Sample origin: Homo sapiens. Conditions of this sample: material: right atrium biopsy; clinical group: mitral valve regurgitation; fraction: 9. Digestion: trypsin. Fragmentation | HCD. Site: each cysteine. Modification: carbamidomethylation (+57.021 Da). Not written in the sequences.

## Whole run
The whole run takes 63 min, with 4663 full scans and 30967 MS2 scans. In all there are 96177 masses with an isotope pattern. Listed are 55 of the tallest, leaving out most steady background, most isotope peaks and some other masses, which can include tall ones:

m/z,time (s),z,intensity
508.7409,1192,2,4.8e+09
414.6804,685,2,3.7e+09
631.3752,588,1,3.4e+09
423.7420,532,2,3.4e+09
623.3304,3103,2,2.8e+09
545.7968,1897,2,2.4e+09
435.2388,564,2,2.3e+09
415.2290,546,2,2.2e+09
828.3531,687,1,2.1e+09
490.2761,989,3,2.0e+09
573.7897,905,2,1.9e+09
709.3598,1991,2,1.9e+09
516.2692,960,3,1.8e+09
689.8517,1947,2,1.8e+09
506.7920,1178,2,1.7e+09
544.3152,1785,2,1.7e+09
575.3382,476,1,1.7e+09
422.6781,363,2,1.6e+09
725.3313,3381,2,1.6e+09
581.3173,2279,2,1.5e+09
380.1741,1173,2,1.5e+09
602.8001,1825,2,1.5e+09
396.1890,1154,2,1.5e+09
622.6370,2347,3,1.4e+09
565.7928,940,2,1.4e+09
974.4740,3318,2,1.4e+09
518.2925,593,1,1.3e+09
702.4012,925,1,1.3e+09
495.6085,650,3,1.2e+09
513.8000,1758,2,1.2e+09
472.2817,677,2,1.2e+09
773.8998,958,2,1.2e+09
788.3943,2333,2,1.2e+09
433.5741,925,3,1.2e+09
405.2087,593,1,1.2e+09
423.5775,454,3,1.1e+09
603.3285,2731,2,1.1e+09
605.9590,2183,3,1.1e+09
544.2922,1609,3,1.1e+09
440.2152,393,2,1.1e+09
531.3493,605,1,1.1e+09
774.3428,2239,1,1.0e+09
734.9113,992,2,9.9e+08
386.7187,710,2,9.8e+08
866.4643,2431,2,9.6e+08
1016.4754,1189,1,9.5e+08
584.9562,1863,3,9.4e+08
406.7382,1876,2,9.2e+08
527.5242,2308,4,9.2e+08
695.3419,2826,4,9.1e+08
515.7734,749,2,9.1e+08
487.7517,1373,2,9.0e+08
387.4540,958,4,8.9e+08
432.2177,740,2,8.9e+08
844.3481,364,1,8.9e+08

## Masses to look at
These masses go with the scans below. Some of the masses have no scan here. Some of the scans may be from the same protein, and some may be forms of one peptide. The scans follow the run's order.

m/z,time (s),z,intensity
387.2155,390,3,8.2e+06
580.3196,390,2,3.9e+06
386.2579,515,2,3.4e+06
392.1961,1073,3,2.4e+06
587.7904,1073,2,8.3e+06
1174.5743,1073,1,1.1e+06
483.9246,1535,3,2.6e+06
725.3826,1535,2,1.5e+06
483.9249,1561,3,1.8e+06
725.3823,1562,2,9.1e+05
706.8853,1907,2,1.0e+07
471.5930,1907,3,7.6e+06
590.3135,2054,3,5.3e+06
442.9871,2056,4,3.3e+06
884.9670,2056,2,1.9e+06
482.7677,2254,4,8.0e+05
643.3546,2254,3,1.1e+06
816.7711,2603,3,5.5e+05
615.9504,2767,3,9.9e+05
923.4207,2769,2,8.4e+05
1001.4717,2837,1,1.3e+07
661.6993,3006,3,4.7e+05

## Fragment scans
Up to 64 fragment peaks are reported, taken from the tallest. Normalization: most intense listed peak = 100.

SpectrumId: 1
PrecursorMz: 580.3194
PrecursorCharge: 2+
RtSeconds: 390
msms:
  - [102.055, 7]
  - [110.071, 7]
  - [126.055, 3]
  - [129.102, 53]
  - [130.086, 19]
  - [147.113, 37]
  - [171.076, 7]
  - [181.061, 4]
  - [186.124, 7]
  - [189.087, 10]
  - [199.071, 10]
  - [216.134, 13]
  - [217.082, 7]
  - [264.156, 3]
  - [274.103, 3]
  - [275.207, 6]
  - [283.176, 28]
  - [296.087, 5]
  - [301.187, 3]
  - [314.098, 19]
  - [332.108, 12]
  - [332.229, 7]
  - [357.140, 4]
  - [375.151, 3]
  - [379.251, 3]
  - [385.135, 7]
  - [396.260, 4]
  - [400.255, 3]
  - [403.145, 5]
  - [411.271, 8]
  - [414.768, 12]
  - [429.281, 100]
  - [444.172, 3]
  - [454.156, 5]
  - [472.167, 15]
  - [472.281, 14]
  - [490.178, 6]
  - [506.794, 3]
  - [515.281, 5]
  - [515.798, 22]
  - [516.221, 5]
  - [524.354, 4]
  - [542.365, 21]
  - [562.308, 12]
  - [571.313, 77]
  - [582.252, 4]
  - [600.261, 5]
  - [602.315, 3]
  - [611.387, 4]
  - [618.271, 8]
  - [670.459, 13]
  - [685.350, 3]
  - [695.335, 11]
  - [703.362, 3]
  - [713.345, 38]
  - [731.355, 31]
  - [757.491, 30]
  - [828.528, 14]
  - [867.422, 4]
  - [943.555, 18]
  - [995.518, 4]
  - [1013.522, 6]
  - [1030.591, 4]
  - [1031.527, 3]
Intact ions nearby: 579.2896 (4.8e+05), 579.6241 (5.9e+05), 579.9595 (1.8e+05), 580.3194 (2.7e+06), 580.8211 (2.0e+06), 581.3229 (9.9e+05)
Fragment matches:
m/z 102.055: a1+
m/z 129.102: y1-H2O+
m/z 130.086: y1-NH3+
m/z 147.113: y1+
m/z 186.124: int. GK
m/z 189.087: a2+
m/z 199.071: b2-H2O+
m/z 216.134: int. SK
m/z 217.082: b2+
m/z 274.103: int. SDA
m/z 275.207: y2+
m/z 283.176: int. PGK
m/z 314.098: b3-H2O+
m/z 332.108: b3+
m/z 332.229: y3+
m/z 375.151: a4+
m/z 379.251: y7++
m/z 385.135: b4-H2O+
m/z 396.260: int. KIPG
m/z 400.255: int. ASKI
m/z 403.145: b4+
m/z 411.271: y4-H2O+
m/z 414.768: y8++
m/z 429.281: y4+
m/z 472.167: b5-H2O+
m/z 472.281: y9++
m/z 490.178: b5+
m/z 506.794: y10-H2O++
m/z 515.798: y10++
m/z 542.365: y5+
m/z 571.313: precursor-H2O++
m/z 600.261: b6-H2O+
m/z 618.271: b6+
m/z 670.459: y6+
m/z 703.362: a7+
m/z 713.345: b7-H2O+
m/z 731.355: b7+
m/z 757.491: y7+
m/z 828.528: y8+
m/z 867.422: b9-H2O+
m/z 943.555: y9+
m/z 995.518: b10-H2O+
m/z 1013.522: b10+
m/z 1030.591: y10+
Proposed peptide: ESDASKIPGKK
Confidence: 99%

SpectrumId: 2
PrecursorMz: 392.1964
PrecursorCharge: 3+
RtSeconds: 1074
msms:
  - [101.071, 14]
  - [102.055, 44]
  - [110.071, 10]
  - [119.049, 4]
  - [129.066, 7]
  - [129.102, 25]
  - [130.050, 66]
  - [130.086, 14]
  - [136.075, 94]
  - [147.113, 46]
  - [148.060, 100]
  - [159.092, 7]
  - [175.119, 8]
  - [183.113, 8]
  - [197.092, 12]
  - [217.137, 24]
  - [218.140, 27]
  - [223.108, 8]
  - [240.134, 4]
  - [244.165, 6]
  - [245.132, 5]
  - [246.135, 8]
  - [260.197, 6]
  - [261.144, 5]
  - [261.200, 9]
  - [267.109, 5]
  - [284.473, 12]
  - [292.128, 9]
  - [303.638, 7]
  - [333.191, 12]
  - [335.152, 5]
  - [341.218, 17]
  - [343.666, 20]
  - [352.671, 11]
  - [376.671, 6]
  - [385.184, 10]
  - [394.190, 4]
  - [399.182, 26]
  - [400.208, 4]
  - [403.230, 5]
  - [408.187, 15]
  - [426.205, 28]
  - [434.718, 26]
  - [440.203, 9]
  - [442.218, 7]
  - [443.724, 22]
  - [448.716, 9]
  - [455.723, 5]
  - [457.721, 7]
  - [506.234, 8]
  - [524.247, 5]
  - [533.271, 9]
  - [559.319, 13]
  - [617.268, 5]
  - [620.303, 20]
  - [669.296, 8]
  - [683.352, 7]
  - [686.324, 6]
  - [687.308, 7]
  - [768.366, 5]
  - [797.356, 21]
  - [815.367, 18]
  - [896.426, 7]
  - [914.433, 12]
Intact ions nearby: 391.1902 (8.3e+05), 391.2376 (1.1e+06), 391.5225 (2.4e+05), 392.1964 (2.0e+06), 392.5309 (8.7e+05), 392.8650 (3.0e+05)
Fragment matches:
m/z 101.071: immonium Q
m/z 102.055: a1+
m/z 110.071: immonium H
m/z 130.050: y1-H2O+
m/z 136.075: immonium Y
m/z 148.060: y1+
m/z 240.134: b2-H2O+
m/z 261.144: y2+
m/z 267.109: int. EH
m/z 292.128: int. YQ
m/z 335.152: b5-H2O++
m/z 341.218: int. QVL
m/z 399.182: b6-H2O++
m/z 408.187: b6++
m/z 448.716: b7-H2O++
m/z 457.721: b7++
m/z 506.234: b4-H2O+
m/z 524.247: b4+
m/z 669.296: b5-H2O+
m/z 687.308: b5+
m/z 797.356: b6-H2O+
m/z 815.367: b6+
m/z 896.426: b7-H2O+
m/z 914.433: b7+
Proposed peptide: EKEHYQVLE
Confidence: 99%

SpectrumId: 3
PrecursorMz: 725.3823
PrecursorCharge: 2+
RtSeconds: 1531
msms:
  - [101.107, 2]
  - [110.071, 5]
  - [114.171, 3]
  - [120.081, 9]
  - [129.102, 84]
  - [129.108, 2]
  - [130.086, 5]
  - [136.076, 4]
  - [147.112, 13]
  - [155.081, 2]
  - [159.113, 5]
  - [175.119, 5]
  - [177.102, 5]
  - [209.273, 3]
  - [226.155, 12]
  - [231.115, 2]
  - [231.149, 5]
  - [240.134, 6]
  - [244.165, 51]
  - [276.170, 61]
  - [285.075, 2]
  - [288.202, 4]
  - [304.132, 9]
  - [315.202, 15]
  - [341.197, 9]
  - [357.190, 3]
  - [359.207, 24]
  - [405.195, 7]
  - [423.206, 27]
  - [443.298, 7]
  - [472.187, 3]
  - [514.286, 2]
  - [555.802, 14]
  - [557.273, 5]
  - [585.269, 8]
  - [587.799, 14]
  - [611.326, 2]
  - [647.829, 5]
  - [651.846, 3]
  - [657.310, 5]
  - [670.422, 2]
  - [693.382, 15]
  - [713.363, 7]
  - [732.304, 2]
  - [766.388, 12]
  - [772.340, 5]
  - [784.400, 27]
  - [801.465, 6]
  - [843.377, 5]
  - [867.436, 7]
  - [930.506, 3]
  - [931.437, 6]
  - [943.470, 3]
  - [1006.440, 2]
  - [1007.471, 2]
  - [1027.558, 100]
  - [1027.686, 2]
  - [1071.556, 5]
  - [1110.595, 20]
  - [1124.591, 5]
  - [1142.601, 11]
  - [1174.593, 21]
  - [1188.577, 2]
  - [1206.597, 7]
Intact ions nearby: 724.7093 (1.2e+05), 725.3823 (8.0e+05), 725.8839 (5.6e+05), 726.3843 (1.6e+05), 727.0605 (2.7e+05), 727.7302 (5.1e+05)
Fragment matches:
m/z 101.107: immonium K
m/z 120.081: immonium F
m/z 129.102: y1-H2O+
m/z 130.086: y1-NH3+
m/z 147.112: y1+
m/z 226.155: y2-H2O+
m/z 244.165: y2+
m/z 276.170: b2+
m/z 315.202: y3+
m/z 359.207: b3-CH4SO+
m/z 405.195: b3-H2O+
m/z 423.206: b3+
m/z 443.298: y4+
m/z 472.187: int. PEMN
m/z 514.286: y9++
m/z 555.802: y10-CH4SO++
m/z 585.269: int. PEMNI
m/z 587.799: y10++
m/z 651.846: y11++
m/z 670.422: y6+
m/z 693.382: precursor-CH4SO++
m/z 713.363: int. PEMNIK
m/z 801.465: y7+
m/z 930.506: y8+
m/z 943.470: b8-CH4SO+
m/z 1007.471: b8+
m/z 1027.558: y9+
m/z 1110.595: y10-CH4SO+
m/z 1142.601: b10-CH4SO+
m/z 1174.593: y10+
m/z 1206.597: b10+
Proposed peptide: FKM[Oxidation]PEMNIKAPK
Confidence: 99%

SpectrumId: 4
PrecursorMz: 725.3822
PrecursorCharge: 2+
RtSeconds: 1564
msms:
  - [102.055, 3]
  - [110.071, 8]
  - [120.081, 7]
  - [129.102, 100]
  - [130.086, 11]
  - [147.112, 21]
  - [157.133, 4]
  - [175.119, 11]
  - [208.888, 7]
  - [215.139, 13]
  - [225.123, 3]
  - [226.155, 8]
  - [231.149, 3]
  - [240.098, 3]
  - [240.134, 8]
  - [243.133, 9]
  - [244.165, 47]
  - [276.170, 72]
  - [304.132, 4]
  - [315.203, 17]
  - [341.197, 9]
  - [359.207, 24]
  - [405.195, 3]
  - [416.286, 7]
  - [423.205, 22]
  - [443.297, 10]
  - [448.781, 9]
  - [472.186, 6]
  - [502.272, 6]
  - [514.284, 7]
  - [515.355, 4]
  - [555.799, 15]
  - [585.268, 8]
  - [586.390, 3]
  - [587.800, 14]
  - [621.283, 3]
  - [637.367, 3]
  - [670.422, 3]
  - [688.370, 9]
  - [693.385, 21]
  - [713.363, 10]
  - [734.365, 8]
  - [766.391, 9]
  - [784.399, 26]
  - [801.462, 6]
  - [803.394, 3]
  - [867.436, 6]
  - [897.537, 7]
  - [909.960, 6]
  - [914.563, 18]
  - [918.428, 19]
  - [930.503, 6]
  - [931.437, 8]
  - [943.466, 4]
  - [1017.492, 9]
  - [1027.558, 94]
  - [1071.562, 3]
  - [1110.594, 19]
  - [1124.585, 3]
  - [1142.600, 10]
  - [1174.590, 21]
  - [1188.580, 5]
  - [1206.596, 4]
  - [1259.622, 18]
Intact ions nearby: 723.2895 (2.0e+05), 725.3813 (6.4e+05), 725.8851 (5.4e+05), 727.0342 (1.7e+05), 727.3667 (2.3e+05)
The same precursor as scan 3. Recurring here: that scan's y4+, y6+, y7+, y8+, y9+, y9++, y10+ and y10++.
Fragment matches:
m/z 102.055: immonium E
m/z 120.081: immonium F
m/z 129.102: y1-H2O+
m/z 130.086: y1-NH3+
m/z 147.112: y1+
m/z 226.155: y2-H2O+
m/z 244.165: y2+
m/z 276.170: b2+
m/z 315.203: y3+
m/z 359.207: b3-CH4SO+
m/z 405.195: b3-H2O+
m/z 423.205: b3+
m/z 443.297: y4+
m/z 472.186: int. PEMN
m/z 514.284: y9++
m/z 555.799: y10-CH4SO++
m/z 585.268: int. PEMNI
m/z 587.800: y10++
m/z 670.422: y6+
m/z 693.385: precursor-CH4SO++
m/z 713.363: int. PEMNIK
m/z 801.462: y7+
m/z 930.503: y8+
m/z 943.466: b8-CH4SO+
m/z 1027.558: y9+
m/z 1071.562: b9-CH4SO+
m/z 1110.594: y10-CH4SO+
m/z 1142.600: b10-CH4SO+
m/z 1174.590: y10+
m/z 1188.580: b10-H2O+
m/z 1206.596: b10+
Proposed peptide: FKM[Oxidation]PEMNIKAPK
Confidence: 99%

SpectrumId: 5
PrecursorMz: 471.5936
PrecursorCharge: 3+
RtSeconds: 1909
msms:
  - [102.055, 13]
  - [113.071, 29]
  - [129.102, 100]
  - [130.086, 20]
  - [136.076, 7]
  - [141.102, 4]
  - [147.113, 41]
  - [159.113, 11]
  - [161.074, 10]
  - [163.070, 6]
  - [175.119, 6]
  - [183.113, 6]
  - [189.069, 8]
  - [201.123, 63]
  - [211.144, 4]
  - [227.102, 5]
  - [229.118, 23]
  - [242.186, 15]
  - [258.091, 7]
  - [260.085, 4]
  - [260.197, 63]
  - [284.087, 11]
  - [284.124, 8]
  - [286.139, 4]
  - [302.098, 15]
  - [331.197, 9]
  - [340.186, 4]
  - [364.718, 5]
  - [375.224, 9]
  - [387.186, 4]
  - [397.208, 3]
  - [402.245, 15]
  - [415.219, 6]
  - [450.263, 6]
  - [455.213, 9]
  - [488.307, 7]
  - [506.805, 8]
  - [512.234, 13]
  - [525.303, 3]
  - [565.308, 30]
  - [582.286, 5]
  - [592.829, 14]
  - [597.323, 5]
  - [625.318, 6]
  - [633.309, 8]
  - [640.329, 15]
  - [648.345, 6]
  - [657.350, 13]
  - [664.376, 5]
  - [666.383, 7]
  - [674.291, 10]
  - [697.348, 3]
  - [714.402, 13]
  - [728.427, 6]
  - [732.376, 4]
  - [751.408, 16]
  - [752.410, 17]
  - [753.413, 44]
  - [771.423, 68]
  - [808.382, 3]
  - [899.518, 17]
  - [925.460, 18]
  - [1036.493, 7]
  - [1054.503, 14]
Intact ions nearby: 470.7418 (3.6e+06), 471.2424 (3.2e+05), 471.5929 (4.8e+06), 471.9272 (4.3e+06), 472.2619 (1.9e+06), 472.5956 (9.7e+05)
Fragment matches:
m/z 102.055: immonium E
m/z 129.102: y1-H2O+
m/z 130.086: y1-NH3+
m/z 147.113: y1+
m/z 201.123: a2+
m/z 227.102: int. PE
m/z 229.118: b2+
m/z 242.186: y2-H2O+
m/z 260.197: y2+
m/z 284.087: int. EGD-H2O
m/z 284.124: int. GPE
m/z 286.139: b3+
m/z 302.098: int. EGD
m/z 340.186: int. PEI
m/z 375.224: y3+
m/z 397.208: int. GPEI
m/z 450.263: y8++
m/z 455.213: int. PEID
m/z 488.307: y4+
m/z 506.805: y9++
m/z 592.829: y11++
m/z 625.318: b6-NH3+
m/z 648.345: y12-H2O++
m/z 657.350: y12++
m/z 714.402: y6+
m/z 753.413: y7-H2O+
m/z 771.423: y7+
m/z 899.518: y8+
m/z 925.460: b9+
Proposed peptide: VEGDLKGPEIDIK
Confidence: 99%
Probable co-eluting peptide: GMSVYGLGR (2+), giving y1+ 175.119, b2+ 189.069, y4+ 402.245, y5+ 565.308, y6+ 664.376, y7+ 751.408

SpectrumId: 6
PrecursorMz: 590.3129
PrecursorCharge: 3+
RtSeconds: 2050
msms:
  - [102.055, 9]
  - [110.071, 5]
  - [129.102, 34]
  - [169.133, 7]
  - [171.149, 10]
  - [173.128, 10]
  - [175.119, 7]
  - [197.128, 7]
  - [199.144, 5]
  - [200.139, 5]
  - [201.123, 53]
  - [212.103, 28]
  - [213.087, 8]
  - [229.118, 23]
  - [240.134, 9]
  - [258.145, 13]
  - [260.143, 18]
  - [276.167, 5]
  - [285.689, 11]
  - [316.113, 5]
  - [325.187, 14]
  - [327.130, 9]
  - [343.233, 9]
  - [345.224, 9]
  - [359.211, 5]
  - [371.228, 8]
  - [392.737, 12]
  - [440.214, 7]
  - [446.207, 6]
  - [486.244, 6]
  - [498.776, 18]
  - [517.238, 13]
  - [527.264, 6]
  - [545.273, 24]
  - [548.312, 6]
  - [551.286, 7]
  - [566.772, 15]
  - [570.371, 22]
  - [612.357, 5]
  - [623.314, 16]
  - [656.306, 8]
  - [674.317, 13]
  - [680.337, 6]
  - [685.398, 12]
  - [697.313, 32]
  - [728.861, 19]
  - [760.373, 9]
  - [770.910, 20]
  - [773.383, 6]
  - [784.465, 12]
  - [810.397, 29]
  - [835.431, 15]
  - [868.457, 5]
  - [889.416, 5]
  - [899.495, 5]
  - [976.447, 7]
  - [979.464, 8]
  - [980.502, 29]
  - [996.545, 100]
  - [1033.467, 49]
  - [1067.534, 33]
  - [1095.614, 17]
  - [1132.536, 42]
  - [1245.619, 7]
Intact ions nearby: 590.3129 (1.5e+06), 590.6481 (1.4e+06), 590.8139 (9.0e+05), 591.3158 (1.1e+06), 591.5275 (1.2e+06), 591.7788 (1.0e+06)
Fragment matches:
m/z 102.055: immonium E
m/z 129.102: y1-H2O+
m/z 201.123: a2+
m/z 229.118: b2+
m/z 258.145: a3+
m/z 285.689: y5++
m/z 316.113: int. EGE
m/z 359.211: int. MKV
m/z 392.737: y7++
m/z 446.207: int. GEMK
m/z 498.776: y9++
m/z 548.312: y10++
m/z 570.371: y5+
m/z 612.357: y11++
m/z 656.306: b6-H2O+
m/z 674.317: b6+
m/z 685.398: y6+
m/z 770.910: y14++
m/z 773.383: b7+
m/z 784.465: y7+
m/z 835.431: y15++
m/z 899.495: y8+
m/z 996.545: y9+
m/z 1095.614: y10+
Proposed peptide: VEGEMKVPDVDIRGPK
Confidence: 99%
Probable co-eluting peptide: ISGLIYEETR (2+), giving y1+ 175.119, y2+ 276.167, b4+ 371.228, y5+ 697.313, y6+ 810.397, y8+ 980.502, y9+ 1067.534

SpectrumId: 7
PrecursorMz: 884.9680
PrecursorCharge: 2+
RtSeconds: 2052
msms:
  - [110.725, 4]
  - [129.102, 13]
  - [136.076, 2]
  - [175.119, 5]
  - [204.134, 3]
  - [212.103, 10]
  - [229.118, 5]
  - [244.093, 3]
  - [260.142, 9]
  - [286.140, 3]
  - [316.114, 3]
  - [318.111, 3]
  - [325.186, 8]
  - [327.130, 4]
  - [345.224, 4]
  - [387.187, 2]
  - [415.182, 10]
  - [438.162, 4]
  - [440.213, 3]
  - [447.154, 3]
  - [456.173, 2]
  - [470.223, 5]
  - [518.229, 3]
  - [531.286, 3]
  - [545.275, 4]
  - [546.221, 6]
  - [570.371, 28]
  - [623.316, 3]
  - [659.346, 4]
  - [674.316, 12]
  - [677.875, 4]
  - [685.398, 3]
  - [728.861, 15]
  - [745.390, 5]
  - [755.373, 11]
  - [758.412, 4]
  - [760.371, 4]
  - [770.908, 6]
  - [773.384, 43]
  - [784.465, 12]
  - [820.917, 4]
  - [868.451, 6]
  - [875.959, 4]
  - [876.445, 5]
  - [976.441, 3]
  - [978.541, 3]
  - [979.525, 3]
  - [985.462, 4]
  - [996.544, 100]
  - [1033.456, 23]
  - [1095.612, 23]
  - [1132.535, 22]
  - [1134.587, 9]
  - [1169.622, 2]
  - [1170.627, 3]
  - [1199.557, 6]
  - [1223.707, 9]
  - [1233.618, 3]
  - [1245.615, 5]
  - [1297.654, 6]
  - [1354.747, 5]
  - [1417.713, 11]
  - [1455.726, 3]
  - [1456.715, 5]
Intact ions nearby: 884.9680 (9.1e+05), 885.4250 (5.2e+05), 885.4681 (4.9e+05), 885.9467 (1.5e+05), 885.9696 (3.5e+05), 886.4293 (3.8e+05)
Same neutral mass as scan 6, at another charge and at about the same time. Shared peaks include that scan's b6+, b7+, y5+, y6+, y7+, y9+, y10+ and y14++.
Fragment matches:
m/z 129.102: y1-H2O+
m/z 229.118: b2+
m/z 260.142: int. MK
m/z 286.140: b3+
m/z 316.114: int. EGE
m/z 318.111: int. GEM
m/z 387.187: a4+
m/z 415.182: b4+
m/z 447.154: int. EGEM
m/z 518.229: a5+
m/z 546.221: b5+
m/z 570.371: y5+
m/z 674.316: b6+
m/z 677.875: y12++
m/z 685.398: y6+
m/z 745.390: a7+
m/z 755.373: b7-H2O+
m/z 770.908: y14++
m/z 773.384: b7+
m/z 784.465: y7+
m/z 875.959: precursor-H2O++
m/z 876.445: precursor-NH3++
m/z 978.541: y9-H2O+
m/z 979.525: y9-NH3+
m/z 985.462: b9+
m/z 996.544: y9+
m/z 1095.612: y10+
m/z 1199.557: b11+
m/z 1223.707: y11+
m/z 1354.747: y12+
Proposed peptide: VEGEMKVPDVDIRGPK
Confidence: 99%
Probable co-eluting peptide: QDAGTYTFQVQNNVGK (2+), giving y2+ 204.134, b2+ 244.093, y5+ 531.286, y6+ 659.346, y7+ 758.412, y10+ 1134.587, y11+ 1297.654, y13+ 1455.726

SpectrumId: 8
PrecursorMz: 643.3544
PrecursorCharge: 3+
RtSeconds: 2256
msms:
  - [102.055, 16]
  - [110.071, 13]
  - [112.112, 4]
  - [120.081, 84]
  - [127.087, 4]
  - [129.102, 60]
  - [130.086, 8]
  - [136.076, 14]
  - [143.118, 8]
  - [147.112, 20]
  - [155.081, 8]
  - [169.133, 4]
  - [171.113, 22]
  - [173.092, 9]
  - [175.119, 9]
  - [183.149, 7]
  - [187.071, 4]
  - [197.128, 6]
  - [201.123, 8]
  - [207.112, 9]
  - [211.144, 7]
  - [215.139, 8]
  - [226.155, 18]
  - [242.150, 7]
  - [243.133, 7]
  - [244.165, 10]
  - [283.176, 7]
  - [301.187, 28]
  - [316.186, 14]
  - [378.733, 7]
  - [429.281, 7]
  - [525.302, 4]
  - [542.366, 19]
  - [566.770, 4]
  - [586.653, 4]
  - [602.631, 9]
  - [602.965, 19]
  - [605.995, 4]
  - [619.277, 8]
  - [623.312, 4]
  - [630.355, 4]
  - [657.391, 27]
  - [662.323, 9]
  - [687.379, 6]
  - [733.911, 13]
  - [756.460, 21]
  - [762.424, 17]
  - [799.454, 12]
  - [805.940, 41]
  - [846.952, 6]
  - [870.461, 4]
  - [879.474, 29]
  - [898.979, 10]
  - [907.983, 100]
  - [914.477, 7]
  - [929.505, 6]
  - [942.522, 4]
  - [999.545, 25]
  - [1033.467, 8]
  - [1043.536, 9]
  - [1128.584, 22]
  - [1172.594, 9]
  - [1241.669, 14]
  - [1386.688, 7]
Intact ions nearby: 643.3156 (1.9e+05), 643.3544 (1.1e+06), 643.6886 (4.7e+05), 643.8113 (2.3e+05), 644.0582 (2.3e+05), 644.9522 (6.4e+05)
Fragment matches:
m/z 102.055: immonium E
m/z 120.081: immonium F
m/z 127.087: int. GP-CO
m/z 129.102: y1-H2O+
m/z 130.086: y1-NH3+
m/z 143.118: a2+
m/z 147.112: y1+
m/z 155.081: int. GP
m/z 171.113: b2+
m/z 187.071: int. EG
m/z 215.139: int. LE-CO
m/z 226.155: y2-H2O+
m/z 243.133: int. LE
m/z 244.165: y2+
m/z 283.176: y3-H2O+
m/z 301.187: y3+
m/z 378.733: y7++
m/z 429.281: y4+
m/z 525.302: int. PKLEG
m/z 542.366: y5+
m/z 586.653: y17+++
m/z 657.391: y6+
m/z 687.379: b7+
m/z 733.911: y14++
m/z 756.460: y7+
m/z 762.424: y15++
m/z 805.940: y16++
m/z 870.461: y17-H2O++
m/z 879.474: y17++
m/z 898.979: y18-H2O++
m/z 907.983: y18++
m/z 929.505: b9+
m/z 942.522: y9+
m/z 999.545: y10+
m/z 1128.584: y11+
m/z 1172.594: b12+
m/z 1241.669: y12+
m/z 1386.688: b14+
Proposed peptide: IGFSGPKLEGGEVDLKGPK
Confidence: 99%

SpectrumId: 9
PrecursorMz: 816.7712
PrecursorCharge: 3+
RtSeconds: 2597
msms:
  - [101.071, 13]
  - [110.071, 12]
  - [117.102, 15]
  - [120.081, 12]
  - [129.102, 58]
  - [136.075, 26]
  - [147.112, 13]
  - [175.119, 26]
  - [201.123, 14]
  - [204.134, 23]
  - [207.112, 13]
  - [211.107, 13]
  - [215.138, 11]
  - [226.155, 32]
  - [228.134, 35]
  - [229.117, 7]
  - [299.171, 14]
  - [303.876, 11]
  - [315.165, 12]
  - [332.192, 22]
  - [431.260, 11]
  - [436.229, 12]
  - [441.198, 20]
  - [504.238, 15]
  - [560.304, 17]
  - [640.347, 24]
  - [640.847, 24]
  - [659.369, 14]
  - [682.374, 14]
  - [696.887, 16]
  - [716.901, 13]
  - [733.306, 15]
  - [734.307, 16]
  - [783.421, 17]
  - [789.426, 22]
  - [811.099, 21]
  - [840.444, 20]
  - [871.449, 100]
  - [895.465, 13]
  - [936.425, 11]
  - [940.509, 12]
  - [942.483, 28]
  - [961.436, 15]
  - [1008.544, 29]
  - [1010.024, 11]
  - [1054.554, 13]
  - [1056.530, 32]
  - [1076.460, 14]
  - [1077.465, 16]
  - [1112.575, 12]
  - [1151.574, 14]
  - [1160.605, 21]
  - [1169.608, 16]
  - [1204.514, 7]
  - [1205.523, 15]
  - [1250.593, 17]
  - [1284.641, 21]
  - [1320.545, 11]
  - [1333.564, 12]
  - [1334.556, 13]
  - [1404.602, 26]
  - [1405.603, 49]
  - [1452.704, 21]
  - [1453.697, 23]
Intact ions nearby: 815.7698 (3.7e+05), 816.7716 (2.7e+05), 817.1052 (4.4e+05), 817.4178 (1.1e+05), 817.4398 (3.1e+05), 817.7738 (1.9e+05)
Fragment matches:
m/z 101.071: immonium Q
m/z 129.102: y1-H2O+
m/z 147.112: y1+
m/z 201.123: int. DI-CO
m/z 204.134: y2+
m/z 215.138: int. IT
m/z 226.155: b2+
m/z 228.134: int. IN
m/z 229.117: int. DI
m/z 299.171: int. INA
m/z 315.165: y3-NH3+
m/z 332.192: y3+
m/z 431.260: y4+
m/z 436.229: y8++
m/z 441.198: int. PDID
m/z 560.304: y5+
m/z 640.347: b12++
m/z 640.847: b12++ 13C
m/z 659.369: y6+
m/z 682.374: b6+
m/z 696.887: b13++
m/z 783.421: b7+
m/z 789.426: b15++
m/z 811.099: precursor-NH3+++
m/z 840.444: b8+
m/z 871.449: y8+
m/z 895.465: b17++
m/z 940.509: y18++
m/z 942.483: y9+
m/z 1054.554: y20++
m/z 1056.530: y10+
m/z 1160.605: y22++
m/z 1169.608: y11+
m/z 1284.641: y12+
Proposed peptide: KPDIDITGPKVDINAPDVEVQGK
Confidence: 99%

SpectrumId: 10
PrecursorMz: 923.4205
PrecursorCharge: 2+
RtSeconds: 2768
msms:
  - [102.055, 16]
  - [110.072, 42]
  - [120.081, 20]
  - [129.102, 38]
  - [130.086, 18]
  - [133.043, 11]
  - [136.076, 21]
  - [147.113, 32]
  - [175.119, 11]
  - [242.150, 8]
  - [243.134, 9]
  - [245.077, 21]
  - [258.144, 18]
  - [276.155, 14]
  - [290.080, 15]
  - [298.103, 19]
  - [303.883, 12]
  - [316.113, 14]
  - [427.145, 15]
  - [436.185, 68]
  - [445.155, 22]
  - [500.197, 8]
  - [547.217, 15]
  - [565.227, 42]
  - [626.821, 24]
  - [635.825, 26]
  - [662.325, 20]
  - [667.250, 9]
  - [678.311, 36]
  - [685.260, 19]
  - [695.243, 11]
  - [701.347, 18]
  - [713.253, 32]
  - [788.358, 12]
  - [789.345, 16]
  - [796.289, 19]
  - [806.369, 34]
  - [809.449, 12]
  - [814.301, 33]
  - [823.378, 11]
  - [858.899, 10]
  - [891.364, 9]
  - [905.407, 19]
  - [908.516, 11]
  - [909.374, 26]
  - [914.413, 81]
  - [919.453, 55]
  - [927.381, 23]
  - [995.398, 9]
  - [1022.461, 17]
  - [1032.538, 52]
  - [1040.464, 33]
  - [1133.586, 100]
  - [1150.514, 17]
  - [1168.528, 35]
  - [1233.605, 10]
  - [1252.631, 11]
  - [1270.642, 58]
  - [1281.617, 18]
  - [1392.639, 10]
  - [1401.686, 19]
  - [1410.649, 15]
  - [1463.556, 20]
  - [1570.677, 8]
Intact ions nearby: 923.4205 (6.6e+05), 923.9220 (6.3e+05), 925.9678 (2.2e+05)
Fragment matches:
m/z 102.055: a1+
m/z 110.072: immonium H
m/z 129.102: y1-H2O+
m/z 130.086: y1-NH3+
m/z 133.043: immonium C(cam)
m/z 147.113: y1+
m/z 242.150: int. LQ
m/z 243.134: int. LE
m/z 245.077: int. DE
m/z 258.144: y2-H2O+
m/z 276.155: y2+
m/z 290.080: int. EC
m/z 298.103: b3-H2O+
m/z 316.113: b3+
m/z 427.145: b4-H2O+
m/z 436.185: y3+
m/z 445.155: b4+
m/z 547.217: y4-H2O+
m/z 565.227: y4+
m/z 626.821: y10-H2O++
m/z 635.825: y10++
m/z 678.311: y5+
m/z 685.260: a6+
m/z 695.243: b6-H2O+
m/z 701.347: y11++
m/z 713.253: b6+
m/z 788.358: y6-H2O+
m/z 789.345: y6-NH3+
m/z 796.289: b7-H2O+
m/z 806.369: y6+
m/z 814.301: b7+
m/z 823.378: y13++
m/z 858.899: y14++
m/z 909.374: b8-H2O+
m/z 914.413: precursor-H2O++
m/z 919.453: y7+
m/z 927.381: b8+
m/z 1022.461: b9-H2O+
m/z 1032.538: y8+
m/z 1040.464: b9+
m/z 1133.586: y9+
m/z 1150.514: b10-H2O+
m/z 1168.528: b10+
m/z 1252.631: y10-H2O+
m/z 1270.642: y10+
m/z 1281.617: b11+
m/z 1392.639: b12-H2O+
m/z 1401.686: y11+
m/z 1410.649: b12+
m/z 1570.677: b13+
Proposed peptide: EADEMHTLLQLECEK
Confidence: 99%

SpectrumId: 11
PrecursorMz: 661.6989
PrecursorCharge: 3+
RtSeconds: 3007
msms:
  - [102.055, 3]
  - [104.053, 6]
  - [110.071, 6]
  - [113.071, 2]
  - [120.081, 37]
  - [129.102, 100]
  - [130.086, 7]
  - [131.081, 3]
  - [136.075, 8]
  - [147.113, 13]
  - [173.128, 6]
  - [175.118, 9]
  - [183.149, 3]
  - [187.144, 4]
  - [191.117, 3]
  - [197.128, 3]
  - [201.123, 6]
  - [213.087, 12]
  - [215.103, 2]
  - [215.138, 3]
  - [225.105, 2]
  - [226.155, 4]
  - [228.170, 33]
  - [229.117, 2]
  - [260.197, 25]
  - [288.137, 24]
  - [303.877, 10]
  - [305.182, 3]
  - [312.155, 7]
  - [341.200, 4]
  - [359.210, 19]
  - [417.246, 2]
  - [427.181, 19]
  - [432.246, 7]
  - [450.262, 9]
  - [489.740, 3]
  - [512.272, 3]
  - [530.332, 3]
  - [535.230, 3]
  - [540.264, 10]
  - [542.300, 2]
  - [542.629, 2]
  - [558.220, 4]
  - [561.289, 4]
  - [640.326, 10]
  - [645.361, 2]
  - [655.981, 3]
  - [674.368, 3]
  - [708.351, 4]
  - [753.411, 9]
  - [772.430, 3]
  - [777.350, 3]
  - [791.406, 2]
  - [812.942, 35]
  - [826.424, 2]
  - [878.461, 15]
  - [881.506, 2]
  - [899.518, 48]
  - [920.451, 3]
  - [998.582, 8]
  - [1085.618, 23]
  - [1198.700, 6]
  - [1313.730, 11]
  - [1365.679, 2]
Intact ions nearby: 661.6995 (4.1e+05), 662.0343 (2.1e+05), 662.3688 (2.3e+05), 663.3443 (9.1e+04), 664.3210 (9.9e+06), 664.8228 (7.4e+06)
Fragment matches:
m/z 102.055: immonium E
m/z 104.053: immonium M
m/z 129.102: y1-H2O+
m/z 130.086: y1-NH3+
m/z 147.113: y1+
m/z 173.128: int. IS-CO
m/z 197.128: int. VP
m/z 201.123: int. IS
m/z 213.087: int. PD
m/z 215.103: int. DV
m/z 226.155: int. PK
m/z 228.170: b2+
m/z 229.117: int. DI
m/z 260.197: y2+
m/z 312.155: int. PDV
m/z 341.200: b3-H2O+
m/z 359.210: b3+
m/z 427.181: int. PDVD
m/z 432.246: y4+
m/z 450.262: y8++
m/z 540.264: int. PDVDI
m/z 542.300: y15+++
m/z 561.289: y5+
m/z 640.326: int. PKIEGD
m/z 674.368: y6+
m/z 812.942: y15++
m/z 878.461: y16++
m/z 881.506: y8-H2O+
m/z 899.518: y8+
m/z 998.582: y9+
m/z 1085.618: y10+
m/z 1198.700: y11+
m/z 1313.730: y12+
Proposed peptide: VKMPDVDISVPKIEGDLK
Confidence: 99%

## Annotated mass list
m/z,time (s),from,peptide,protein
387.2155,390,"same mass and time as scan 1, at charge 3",ESDASKIPGKK,KTN1
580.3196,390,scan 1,ESDASKIPGKK,KTN1
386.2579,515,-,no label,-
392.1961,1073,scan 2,EKEHYQVLE,KTN1
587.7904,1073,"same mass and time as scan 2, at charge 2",EKEHYQVLE,KTN1
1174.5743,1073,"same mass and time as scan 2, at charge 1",EKEHYQVLE,KTN1
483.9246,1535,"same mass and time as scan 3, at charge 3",FKM[Oxidation]PEMNIKAPK,AHNAK
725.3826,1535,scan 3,FKM[Oxidation]PEMNIKAPK,AHNAK
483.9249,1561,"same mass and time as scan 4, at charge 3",FKM[Oxidation]PEMNIKAPK,AHNAK
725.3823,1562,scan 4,FKM[Oxidation]PEMNIKAPK,AHNAK
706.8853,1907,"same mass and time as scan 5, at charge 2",VEGDLKGPEIDIK,AHNAK
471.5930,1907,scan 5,VEGDLKGPEIDIK,AHNAK
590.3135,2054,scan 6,VEGEMKVPDVDIRGPK,AHNAK
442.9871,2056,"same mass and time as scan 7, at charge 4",VEGEMKVPDVDIRGPK,AHNAK
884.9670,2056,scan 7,VEGEMKVPDVDIRGPK,AHNAK
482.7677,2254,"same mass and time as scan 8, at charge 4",IGFSGPKLEGGEVDLKGPK,AHNAK
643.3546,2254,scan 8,IGFSGPKLEGGEVDLKGPK,AHNAK
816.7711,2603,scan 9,KPDIDITGPKVDINAPDVEVQGK,AHNAK
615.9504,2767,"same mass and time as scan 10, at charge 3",EADEMHTLLQLECEK,KTN1
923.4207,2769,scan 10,EADEMHTLLQLECEK,KTN1
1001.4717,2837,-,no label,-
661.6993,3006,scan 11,VKMPDVDISVPKIEGDLK,AHNAK

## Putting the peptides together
- Scans 1, 2 and 10: 3 peptides of Kinectin (KTN1, Q86UP2). These scans cover residues 132-142, 1124-1138 and 1349-1357 of its 1357 residues.
- Scans 3, 4, 5, 6, 7, 8, 9 and 11: 6 peptides of Neuroblast differentiation-associated protein AHNAK (AHNAK, Q09666). These scans cover residues 934-945, 2209-2224, 3375-3397, 4410-4422, 4930-4948 and 5143-5160 of its 5890 residues.